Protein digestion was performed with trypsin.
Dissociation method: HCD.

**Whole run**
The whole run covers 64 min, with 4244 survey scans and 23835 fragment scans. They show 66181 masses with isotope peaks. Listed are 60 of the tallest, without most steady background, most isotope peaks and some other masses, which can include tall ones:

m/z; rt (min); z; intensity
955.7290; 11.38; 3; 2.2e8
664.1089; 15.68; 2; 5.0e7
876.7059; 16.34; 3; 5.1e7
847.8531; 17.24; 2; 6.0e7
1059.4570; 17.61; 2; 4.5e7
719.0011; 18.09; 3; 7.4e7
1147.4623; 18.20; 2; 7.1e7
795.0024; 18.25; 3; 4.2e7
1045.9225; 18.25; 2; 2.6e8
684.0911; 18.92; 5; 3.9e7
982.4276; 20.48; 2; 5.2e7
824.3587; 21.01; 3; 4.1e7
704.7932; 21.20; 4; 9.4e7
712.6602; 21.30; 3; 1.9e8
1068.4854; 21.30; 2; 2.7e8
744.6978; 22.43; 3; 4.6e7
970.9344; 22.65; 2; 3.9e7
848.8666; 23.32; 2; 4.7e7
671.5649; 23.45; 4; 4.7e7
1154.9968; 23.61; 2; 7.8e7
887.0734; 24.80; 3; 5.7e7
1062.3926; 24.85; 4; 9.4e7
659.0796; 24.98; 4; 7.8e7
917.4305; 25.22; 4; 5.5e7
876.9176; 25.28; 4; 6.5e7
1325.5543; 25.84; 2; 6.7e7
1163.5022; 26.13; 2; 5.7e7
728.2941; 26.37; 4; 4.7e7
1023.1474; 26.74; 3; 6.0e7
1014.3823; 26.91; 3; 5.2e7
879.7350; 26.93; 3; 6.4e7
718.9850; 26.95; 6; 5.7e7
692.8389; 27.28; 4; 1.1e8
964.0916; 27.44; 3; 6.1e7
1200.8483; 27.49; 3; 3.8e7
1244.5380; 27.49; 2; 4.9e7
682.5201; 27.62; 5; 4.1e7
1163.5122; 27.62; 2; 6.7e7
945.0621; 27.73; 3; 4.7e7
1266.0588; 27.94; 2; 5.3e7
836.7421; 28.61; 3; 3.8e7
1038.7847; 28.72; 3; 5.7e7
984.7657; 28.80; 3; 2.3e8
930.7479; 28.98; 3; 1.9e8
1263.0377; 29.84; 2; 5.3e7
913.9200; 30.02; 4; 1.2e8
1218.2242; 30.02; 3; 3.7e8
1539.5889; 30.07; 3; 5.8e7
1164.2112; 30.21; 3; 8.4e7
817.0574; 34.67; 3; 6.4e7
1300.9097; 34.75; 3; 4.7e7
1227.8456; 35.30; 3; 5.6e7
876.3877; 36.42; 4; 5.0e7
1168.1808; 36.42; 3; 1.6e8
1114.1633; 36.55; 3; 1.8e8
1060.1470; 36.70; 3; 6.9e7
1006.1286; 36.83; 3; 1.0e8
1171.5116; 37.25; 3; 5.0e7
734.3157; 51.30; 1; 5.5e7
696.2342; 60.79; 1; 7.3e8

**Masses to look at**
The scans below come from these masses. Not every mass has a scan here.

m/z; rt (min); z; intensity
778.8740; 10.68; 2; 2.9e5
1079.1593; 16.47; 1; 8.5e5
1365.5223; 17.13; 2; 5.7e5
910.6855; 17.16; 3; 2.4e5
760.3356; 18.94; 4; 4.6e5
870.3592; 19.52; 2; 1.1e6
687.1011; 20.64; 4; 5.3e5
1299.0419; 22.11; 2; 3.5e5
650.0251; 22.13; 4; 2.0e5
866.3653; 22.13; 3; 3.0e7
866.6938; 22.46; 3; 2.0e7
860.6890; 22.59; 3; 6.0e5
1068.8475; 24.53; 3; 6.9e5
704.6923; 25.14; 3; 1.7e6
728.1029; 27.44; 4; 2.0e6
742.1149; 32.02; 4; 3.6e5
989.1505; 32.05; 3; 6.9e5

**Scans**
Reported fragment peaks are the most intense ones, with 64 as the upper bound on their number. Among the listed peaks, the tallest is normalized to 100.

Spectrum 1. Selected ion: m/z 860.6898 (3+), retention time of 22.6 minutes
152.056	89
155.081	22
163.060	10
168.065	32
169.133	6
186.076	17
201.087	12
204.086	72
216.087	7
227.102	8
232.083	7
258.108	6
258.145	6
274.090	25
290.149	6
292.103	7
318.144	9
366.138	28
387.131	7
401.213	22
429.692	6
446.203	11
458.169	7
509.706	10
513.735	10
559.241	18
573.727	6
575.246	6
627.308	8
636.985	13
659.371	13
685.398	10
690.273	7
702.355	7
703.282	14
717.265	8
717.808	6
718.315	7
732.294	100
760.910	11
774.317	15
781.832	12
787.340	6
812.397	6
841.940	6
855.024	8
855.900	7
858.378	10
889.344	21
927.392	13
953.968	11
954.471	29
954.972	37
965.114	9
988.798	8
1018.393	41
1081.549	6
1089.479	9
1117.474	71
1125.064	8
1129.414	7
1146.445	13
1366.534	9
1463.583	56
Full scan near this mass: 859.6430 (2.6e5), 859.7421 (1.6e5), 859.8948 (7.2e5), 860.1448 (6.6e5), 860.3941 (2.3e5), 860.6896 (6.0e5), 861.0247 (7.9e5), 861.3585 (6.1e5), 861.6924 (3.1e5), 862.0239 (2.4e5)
Proposed sequence: KSGGAPEC(cam)AC(cam)VPGYQEDANGNC(cam)Q(-nh3)K (unlikely, 25%) or KSGGAPEC(cam)AC(cam)VPGYQEDAN(-nh3)GNC(cam)QK (unlikely, 25%) or KSGGAPEC(cam)AC(cam)VPGYQEDANGN(-nh3)C(cam)QK (unlikely, 25%) or anything else (unlikely, 25%)
Localization is not certain.
Identified fragments (top candidate): int. PG = 155.08, int. PE = 227.10, int. QE = 258.11, y2 = 258.15, int. PGY = 318.14, int. PEC(cam) = 387.13, b5 = 401.21, b9^2 = 429.69, int. PGYQ = 446.20, int. APEC(cam) = 458.17, b10^2 = 509.71, b11^2 = 559.24, y10^2 = 573.73, int. PGYQE = 575.25, b7 = 627.31, int. PGYQED = 690.27, y6 = 703.28, int. PEC(cam)AC(cam)V = 717.27, b14^2 = 717.81, b14^2 13C = 718.32, y13^2 = 732.29, y7 = 774.32, b15^2 = 781.83, b8 = 787.34, b9 = 858.38, y8 = 889.34, a11 = 1089.48, b11 = 1117.47, y10-17 = 1129.41, y10 = 1146.45, y12 = 1366.53, y13 = 1463.58

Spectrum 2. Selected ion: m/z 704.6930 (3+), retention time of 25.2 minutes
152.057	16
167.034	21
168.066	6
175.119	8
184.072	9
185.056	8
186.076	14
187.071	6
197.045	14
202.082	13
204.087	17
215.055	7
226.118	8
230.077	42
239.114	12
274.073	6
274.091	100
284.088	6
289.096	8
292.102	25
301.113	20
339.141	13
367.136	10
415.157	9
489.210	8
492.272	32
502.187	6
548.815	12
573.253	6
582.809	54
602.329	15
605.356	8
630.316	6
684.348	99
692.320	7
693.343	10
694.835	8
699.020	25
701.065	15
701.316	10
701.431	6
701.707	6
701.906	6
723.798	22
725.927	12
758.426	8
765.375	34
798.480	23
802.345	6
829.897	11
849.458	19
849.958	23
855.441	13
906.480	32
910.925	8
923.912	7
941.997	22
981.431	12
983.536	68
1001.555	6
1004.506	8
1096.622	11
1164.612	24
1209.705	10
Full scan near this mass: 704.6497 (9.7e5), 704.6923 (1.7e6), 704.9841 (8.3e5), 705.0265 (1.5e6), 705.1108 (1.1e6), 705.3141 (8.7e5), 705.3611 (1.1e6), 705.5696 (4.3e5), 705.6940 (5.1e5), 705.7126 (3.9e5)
Proposed sequence: NDANSC(cam)QIIIPQNQVNRK (confident, 99%)
Identified fragments: a2 = 202.08, b2 = 230.08, b3-17 = 284.09, b3 = 301.11, b4 = 415.16, int. SC(cam)QI = 489.21, y8^2 = 492.27, b5 = 502.19, y9^2 = 548.82, y10^2 = 605.36, precursor-17^3 = 699.02, y12^2 = 725.93, y6 = 758.43, y14^2 = 849.46, y14^2 13C = 849.96, y15^2 = 906.48, y16^2 = 942.00, y8 = 983.54, y9 = 1096.62, y10 = 1209.71

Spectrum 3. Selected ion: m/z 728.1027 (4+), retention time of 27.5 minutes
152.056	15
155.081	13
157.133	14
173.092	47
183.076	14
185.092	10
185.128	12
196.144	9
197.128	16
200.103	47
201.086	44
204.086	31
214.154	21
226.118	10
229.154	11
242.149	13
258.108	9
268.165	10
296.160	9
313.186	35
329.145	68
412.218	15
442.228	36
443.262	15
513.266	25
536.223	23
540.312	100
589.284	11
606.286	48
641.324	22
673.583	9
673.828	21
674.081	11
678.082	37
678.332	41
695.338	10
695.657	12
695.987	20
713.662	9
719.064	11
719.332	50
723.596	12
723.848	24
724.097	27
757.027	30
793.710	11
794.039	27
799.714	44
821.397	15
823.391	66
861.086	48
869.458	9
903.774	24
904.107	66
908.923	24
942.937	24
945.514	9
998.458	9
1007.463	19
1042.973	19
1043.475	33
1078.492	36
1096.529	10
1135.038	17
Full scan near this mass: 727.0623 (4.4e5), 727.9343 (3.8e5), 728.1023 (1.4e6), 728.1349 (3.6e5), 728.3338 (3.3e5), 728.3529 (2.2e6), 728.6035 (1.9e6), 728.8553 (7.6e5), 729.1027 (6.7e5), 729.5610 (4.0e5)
Proposed sequence: AEQLAQIAAENEEDEHSVNYKPPAQK (confident, 99%)
Identified fragments: int. LA-28 = 157.13, a2 = 173.09, b2-18 = 183.08, int. LA = 185.13, int. AQ = 200.10, b2 = 201.09, int. QL-28 = 214.15, int. QL = 242.15, int. EQ = 258.11, int. QLA = 313.19, b3 = 329.15, b4 = 442.23, y4 = 443.26, b5 = 513.27, y5 = 540.31, b6 = 641.32, y24^4 = 678.08, y24^4 13C = 678.33, y18^3 = 695.66, y18^3 13C = 695.99, y19^3 = 719.33, precursor-18^4 = 723.60, precursor-17^4 = 723.85, precursor-17^4 13C = 724.10, y20^3 = 757.03, y21^3 = 799.71, y14^2 = 821.40, y22^3 = 823.39, y23^3 = 861.09, y24^3 = 903.77, y24^3 13C = 904.11, y16^2 = 942.94, y8 = 945.51, y17-18^2 = 998.46, y17^2 = 1007.46, y18^2 = 1042.97, y18^2 13C = 1043.48, y19^2 = 1078.49, y20^2 = 1135.04

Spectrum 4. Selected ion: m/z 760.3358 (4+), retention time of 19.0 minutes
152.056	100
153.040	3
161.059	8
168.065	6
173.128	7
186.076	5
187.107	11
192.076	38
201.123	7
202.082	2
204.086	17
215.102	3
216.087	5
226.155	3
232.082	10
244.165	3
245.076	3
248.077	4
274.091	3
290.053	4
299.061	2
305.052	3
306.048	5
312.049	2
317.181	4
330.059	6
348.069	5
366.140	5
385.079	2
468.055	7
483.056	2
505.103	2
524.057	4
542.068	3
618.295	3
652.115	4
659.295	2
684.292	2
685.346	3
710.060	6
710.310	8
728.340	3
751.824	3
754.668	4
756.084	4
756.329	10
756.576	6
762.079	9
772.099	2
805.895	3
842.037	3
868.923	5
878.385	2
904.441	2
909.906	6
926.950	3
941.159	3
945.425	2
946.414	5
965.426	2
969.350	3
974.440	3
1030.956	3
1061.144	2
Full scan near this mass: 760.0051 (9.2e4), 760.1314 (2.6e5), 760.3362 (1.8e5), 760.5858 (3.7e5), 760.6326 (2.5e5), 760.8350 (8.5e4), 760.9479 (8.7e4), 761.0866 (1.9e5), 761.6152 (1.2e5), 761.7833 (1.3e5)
Proposed sequence: ISDEANSNFNQGTENEQSKETQSHESK (possible, 60%) or anything else (possible, 40%)
Identified fragments: a2 = 173.13, b2 = 201.12, y25^4 = 710.31, precursor-17^4 = 756.08, precursor-17^4 13C = 756.33, precursor-17^4 13C2 = 756.58, y16^2 = 909.91, y8 = 945.43, y17-17^2 = 965.43, y18^2 = 1030.96

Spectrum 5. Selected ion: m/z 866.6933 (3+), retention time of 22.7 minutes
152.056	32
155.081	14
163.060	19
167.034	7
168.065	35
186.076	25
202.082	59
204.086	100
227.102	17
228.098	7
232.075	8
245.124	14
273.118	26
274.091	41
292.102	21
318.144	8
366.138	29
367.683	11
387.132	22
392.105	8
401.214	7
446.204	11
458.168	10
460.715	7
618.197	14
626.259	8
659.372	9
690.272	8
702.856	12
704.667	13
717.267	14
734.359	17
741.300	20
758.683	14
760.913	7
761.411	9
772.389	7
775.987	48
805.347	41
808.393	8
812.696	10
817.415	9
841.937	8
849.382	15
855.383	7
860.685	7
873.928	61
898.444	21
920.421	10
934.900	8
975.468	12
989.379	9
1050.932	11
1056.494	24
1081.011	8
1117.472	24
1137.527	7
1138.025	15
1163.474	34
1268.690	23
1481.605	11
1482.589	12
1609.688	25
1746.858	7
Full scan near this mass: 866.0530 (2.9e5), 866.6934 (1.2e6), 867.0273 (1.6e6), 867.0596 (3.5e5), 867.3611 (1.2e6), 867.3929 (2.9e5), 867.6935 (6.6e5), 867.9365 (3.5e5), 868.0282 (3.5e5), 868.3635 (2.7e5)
Proposed sequence: unknown

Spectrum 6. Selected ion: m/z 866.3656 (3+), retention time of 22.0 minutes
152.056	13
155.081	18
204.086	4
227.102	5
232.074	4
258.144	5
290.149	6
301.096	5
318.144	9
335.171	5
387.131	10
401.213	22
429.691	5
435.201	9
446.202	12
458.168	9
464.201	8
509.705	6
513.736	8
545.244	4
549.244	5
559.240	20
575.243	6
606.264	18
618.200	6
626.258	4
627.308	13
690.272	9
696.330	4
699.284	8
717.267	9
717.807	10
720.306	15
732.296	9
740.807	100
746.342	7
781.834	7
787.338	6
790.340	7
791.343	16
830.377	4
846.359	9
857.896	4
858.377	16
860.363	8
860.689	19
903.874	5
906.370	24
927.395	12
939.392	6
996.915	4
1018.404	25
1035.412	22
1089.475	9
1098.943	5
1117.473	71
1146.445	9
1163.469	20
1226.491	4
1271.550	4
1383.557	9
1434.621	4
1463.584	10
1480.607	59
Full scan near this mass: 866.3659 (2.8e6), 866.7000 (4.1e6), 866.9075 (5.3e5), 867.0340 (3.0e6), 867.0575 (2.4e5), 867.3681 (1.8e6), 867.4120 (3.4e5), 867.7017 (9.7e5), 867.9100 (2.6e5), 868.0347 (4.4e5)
Proposed sequence: KSGGAPEC(cam)AC(cam)VPGYQEDANGNC(cam)QK (confident, 99%)
Identified fragments: int. PG = 155.08, int. PE = 227.10, int. C(cam)A = 232.07, y2-17 = 258.14, int. PGY = 318.14, int. PEC(cam) = 387.13, b5 = 401.21, b9^2 = 429.69, y3 = 435.20, int. PGYQ = 446.20, int. APEC(cam) = 458.17, b10^2 = 509.71, y4 = 549.24, b11^2 = 559.24, int. PGYQE = 575.24, y5 = 606.26, int. PEC(cam)AC(cam) = 618.20, b7 = 627.31, int. PGYQED = 690.27, int. PEC(cam)AC(cam)V = 717.27, b14^2 = 717.81, y6 = 720.31, y13-17^2 = 732.30, y13^2 = 740.81, b15^2 = 781.83, b8 = 787.34, y14^2 = 790.34, y7 = 791.34, a9 = 830.38, b16^2 = 846.36, b9 = 858.38, precursor-18^3 = 860.36, precursor-17^3 = 860.69, b17^2 = 903.87, y8 = 906.37, b18^2 = 939.39, b10 = 1018.40, y9 = 1035.41, a11 = 1089.48, y19^2 = 1098.94, b11 = 1117.47, y10-17 = 1146.45, y10 = 1163.47, y23-17^2 = 1226.49, b13 = 1271.55, y12 = 1383.56, b14 = 1434.62, y13-17 = 1463.58, y13 = 1480.61

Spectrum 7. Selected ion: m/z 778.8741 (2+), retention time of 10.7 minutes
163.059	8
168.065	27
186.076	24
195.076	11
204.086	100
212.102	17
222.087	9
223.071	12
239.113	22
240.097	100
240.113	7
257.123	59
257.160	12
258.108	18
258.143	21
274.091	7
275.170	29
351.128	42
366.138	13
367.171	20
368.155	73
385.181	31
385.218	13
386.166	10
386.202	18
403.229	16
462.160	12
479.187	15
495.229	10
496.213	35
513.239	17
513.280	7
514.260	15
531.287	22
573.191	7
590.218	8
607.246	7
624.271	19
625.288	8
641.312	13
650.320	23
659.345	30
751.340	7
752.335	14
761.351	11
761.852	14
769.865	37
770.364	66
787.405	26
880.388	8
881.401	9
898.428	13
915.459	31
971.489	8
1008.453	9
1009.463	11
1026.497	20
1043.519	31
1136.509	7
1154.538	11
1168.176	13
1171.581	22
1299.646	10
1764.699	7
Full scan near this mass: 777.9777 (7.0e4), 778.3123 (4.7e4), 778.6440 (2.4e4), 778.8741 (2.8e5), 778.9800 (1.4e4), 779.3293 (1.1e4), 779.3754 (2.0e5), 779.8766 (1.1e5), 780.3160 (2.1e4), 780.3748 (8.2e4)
Proposed sequence: EQQQQQQQQQQK (confident, 99%)
Identified fragments: b2-18 = 240.10, int. QQ = 257.12, y2-18 = 257.16, b2 = 258.11, y2-17 = 258.14, y2 = 275.17, b3-18 = 368.16, int. QQQ = 385.18, y3-18 = 385.22, b3 = 386.17, y3-17 = 386.20, y3 = 403.23, b4-18 = 496.21, int. QQQQ = 513.24, y4-18 = 513.28, y4-17 = 514.26, y4 = 531.29, b5-18 = 624.27, y10^2 = 650.32, y5 = 659.35, b6-18 = 752.34, precursor-18^2 = 769.87, precursor-17^2 = 770.36, y6 = 787.41, b7-18 = 880.39, y7-17 = 898.43, y7 = 915.46, b8-18 = 1008.45, b8-18 13C = 1009.46, y8-17 = 1026.50, y8 = 1043.52, b9-18 = 1136.51, y9 = 1171.58, y10 = 1299.65

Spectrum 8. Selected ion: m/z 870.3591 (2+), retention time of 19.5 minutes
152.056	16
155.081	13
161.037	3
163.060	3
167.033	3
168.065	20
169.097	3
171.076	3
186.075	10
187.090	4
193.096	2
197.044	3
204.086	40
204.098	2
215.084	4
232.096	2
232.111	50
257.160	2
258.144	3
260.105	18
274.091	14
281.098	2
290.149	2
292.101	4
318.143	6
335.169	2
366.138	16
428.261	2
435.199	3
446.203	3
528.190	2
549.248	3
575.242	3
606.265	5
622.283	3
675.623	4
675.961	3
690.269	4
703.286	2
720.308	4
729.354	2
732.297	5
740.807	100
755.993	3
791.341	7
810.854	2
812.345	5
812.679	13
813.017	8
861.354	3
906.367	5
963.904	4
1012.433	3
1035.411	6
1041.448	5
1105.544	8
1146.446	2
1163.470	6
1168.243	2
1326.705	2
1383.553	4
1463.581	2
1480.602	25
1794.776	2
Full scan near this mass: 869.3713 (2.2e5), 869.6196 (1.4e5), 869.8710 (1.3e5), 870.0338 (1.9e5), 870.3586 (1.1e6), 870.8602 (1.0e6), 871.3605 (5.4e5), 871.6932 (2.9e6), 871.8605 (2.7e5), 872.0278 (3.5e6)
Compared with scan 6, the neutral mass is about 857.37 Da lighter. Shared peaks include scan 6's y6, y7, y8, y9, y10, y12, y13 and y13^2. Moved by the same mass: scan 6's b11 to 260.11 (b2 here).
Proposed sequence: C(cam)VPGYQEDANGNC(cam)QK (confident, 99%)
Identified fragments: int. PG = 155.08, a2 = 232.11, y2-18 = 257.16, y2-17 = 258.14, b2 = 260.11, int. PGY = 318.14, y3 = 435.20, int. PGYQ = 446.20, y4 = 549.25, int. PGYQE = 575.24, y5 = 606.27, int. PGYQED = 690.27, y6-17 = 703.29, y6 = 720.31, y13-17^2 = 732.30, y13^2 = 740.81, y7 = 791.34, precursor-18^2 = 861.35, y8 = 906.37, y9 = 1035.41, y10-17 = 1146.45, y10 = 1163.47, y12 = 1383.55, y13-17 = 1463.58, y13 = 1480.60

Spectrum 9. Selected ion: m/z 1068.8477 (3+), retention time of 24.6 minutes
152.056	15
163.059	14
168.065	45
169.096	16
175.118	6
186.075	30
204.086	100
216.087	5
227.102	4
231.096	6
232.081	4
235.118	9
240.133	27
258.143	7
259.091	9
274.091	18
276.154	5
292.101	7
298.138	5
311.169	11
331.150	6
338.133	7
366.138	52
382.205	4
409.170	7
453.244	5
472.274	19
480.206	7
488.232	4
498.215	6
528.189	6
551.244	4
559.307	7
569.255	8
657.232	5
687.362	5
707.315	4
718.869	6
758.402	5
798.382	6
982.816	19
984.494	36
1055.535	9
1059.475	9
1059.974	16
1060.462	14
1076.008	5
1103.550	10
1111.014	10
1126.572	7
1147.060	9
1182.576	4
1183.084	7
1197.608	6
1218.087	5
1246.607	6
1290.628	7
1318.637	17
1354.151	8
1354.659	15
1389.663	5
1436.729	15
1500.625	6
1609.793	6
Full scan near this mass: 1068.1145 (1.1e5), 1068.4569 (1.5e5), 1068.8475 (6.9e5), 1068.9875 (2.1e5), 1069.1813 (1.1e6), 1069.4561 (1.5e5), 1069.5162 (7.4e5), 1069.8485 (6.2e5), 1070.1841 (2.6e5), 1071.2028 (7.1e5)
Proposed sequence: EEPAAAGSGAASPSAAEKGEPAAAAAPEAGASPVEK (confident, 99%)
Identified fragments: a2 = 231.10, int. PAA = 240.13, y2-18 = 258.14, b2 = 259.09, y2 = 276.15, int. EPA = 298.14, int. PAAA = 311.17, b3-18 = 338.13, int. PAAAA = 382.21, b4-18 = 409.17, int. PAAAAA = 453.24, y4 = 472.27, b5-18 = 480.21, b5 = 498.22, b6-18 = 551.24, y5 = 559.31, b6 = 569.26, y7 = 687.36, y16^2 = 718.87, y8 = 758.40, y34^3 = 982.82, y10 = 984.49, y11 = 1055.54, y24^2 = 1103.55, b26^2 = 1111.01, y12 = 1126.57, y25^2 = 1147.06, y26^2 = 1182.58, y26^2 13C = 1183.08, y13 = 1197.61, y27^2 = 1218.09, y28^2 = 1246.61, y30^2 = 1318.64, y31^2 = 1354.15, y31^2 13C = 1354.66, y32^2 = 1389.66, y16 = 1436.73

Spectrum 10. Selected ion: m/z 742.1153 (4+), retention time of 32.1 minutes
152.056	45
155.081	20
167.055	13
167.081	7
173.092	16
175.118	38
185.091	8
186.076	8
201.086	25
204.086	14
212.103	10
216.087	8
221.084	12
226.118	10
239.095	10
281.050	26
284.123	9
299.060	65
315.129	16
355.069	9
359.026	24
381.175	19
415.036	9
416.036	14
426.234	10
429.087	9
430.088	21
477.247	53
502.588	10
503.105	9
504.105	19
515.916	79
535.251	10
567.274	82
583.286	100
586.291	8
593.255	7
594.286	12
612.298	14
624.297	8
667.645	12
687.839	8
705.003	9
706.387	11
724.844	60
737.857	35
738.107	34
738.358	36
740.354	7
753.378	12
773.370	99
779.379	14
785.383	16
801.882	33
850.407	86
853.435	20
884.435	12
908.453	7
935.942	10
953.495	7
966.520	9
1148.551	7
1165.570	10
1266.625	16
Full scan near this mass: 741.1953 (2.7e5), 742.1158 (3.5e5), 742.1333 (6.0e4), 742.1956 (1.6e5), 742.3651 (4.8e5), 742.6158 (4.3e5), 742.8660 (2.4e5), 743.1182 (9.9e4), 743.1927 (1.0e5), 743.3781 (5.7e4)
Proposed sequence: AENPSIQLLEGNPGPPADPDGGPRPQADR (confident, 99%)
Identified fragments: int. PG = 155.08, int. PS-18 = 167.08, a2 = 173.09, y1 = 175.12, int. PS = 185.09, b2 = 201.09, int. NP = 212.10, int. PQ = 226.12, int. PAD = 284.12, b3 = 315.13, int. PPAD = 381.18, int. PSIQ = 426.23, y9^2 = 477.25, y15^3 = 515.92, int. PGPPAD = 535.25, y17^3 = 567.27, y11^2 = 583.29, y5 = 586.29, int. PPADPD = 593.26, b6-18 = 594.29, b6 = 612.30, y19^3 = 624.30, y21^3 = 705.00, y14^2 = 724.84, precursor-17^4 = 737.86, precursor-17^4 13C = 738.11, precursor-17^4 13C2 = 738.36, b7 = 740.35, y15^2 = 773.37, y23^3 = 785.38, y16^2 = 801.88, y17^2 = 850.41, b8 = 853.44, y26^3 = 884.44, y19^2 = 935.94, y9 = 953.50, b9 = 966.52, y11 = 1165.57, b12 = 1266.63

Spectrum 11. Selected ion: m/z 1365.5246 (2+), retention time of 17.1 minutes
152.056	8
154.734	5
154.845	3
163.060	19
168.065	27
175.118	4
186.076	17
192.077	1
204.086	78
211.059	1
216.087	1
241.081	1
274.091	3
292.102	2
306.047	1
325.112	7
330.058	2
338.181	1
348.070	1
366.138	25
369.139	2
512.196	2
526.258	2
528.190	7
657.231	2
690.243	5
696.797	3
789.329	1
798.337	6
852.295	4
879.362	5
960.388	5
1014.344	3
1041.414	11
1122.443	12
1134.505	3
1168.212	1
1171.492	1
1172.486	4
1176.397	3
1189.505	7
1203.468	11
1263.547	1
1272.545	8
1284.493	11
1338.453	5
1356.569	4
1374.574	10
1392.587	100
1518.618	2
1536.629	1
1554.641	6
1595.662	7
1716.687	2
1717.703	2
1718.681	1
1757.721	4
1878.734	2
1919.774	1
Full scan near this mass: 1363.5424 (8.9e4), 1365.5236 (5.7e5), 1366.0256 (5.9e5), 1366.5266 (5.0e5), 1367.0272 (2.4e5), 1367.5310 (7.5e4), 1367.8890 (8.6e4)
Proposed sequence: EEQYNSTYR with an N-glycan of about 1541 Da, composition not settled (probable, 90%)
Identified fragments: oxonium HexNAc-2H2O = 168.07, y1 = 175.12, oxonium HexNAc-H2O = 186.08, oxonium HexNAc = 204.09, b2-18 = 241.08, y2 = 338.18, oxonium HexHexNAc = 366.14, b3-18 = 369.14, y4 = 526.26, oxonium Hex2HexNAc = 528.19, Y1^2 = 696.80, Y2^2 = 798.34, Y3^2 = 879.36, Y4^2 = 960.39, Y5^2 = 1041.41, Y0 = 1189.51, Y1 = 1392.59, Y2 = 1595.66, Y3 = 1757.72, Y4 = 1919.77

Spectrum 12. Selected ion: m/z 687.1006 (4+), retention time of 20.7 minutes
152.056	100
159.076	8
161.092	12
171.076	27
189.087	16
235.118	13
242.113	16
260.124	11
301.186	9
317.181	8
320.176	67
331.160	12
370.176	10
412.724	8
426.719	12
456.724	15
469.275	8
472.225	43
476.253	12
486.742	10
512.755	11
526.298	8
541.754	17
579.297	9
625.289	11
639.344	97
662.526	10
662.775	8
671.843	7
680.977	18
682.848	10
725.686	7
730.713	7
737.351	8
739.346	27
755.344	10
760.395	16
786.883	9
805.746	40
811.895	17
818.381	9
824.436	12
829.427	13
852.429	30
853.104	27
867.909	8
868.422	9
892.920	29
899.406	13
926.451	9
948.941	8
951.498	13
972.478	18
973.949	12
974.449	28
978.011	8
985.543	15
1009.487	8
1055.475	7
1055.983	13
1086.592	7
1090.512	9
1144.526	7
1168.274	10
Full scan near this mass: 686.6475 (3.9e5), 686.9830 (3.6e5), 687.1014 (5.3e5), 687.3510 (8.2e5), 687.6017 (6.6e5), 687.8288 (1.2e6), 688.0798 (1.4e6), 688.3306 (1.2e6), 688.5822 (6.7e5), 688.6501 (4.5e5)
Proposed sequence: TSAAPEPHPSTSTAQPVTPKPTSQATR (probable, 90%)
Identified fragments: a2 = 161.09, b2-18 = 171.08, b2 = 189.09, b3-18 = 242.11, b3 = 260.12, b4 = 331.16, int. PKPTSQ = 639.34, precursor-17^4 = 682.85, y7 = 760.40, y23^3 = 805.75, y24^3 = 829.43, y25^3 = 853.10, y19^2 = 978.01, y9 = 985.54, y10 = 1086.59

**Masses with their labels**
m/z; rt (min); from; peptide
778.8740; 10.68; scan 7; EQQQQQQQQQQK
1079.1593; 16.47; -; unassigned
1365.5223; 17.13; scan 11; EEQYNSTYR carrying about 1541 Da of N-glycan of unsettled composition
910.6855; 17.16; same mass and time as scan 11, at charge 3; EEQYNSTYR with an N-glycan of about 1541 Da, composition not settled
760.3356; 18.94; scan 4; ISDEANSNFNQGTENEQSKETQSHESK (uncertain)
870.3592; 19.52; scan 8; C(cam)VPGYQEDANGNC(cam)QK
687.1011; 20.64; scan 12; TSAAPEPHPSTSTAQPVTPKPTSQATR
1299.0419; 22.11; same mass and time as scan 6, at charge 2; KSGGAPEC(cam)AC(cam)VPGYQEDANGNC(cam)QK
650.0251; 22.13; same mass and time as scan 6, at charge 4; KSGGAPEC(cam)AC(cam)VPGYQEDANGNC(cam)QK
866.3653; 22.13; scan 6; KSGGAPEC(cam)AC(cam)VPGYQEDANGNC(cam)QK
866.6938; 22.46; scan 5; unassigned
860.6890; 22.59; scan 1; KSGGAPEC(cam)AC(cam)VPGYQEDANGNC(cam)Q(-nh3)K (only a guess)
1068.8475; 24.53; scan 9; EEPAAAGSGAASPSAAEKGEPAAAAAPEAGASPVEK
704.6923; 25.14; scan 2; NDANSC(cam)QIIIPQNQVNRK
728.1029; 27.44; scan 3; AEQLAQIAAENEEDEHSVNYKPPAQK
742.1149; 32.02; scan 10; AENPSIQLLEGNPGPPADPDGGPRPQADR
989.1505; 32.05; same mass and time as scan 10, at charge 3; AENPSIQLLEGNPGPPADPDGGPRPQADR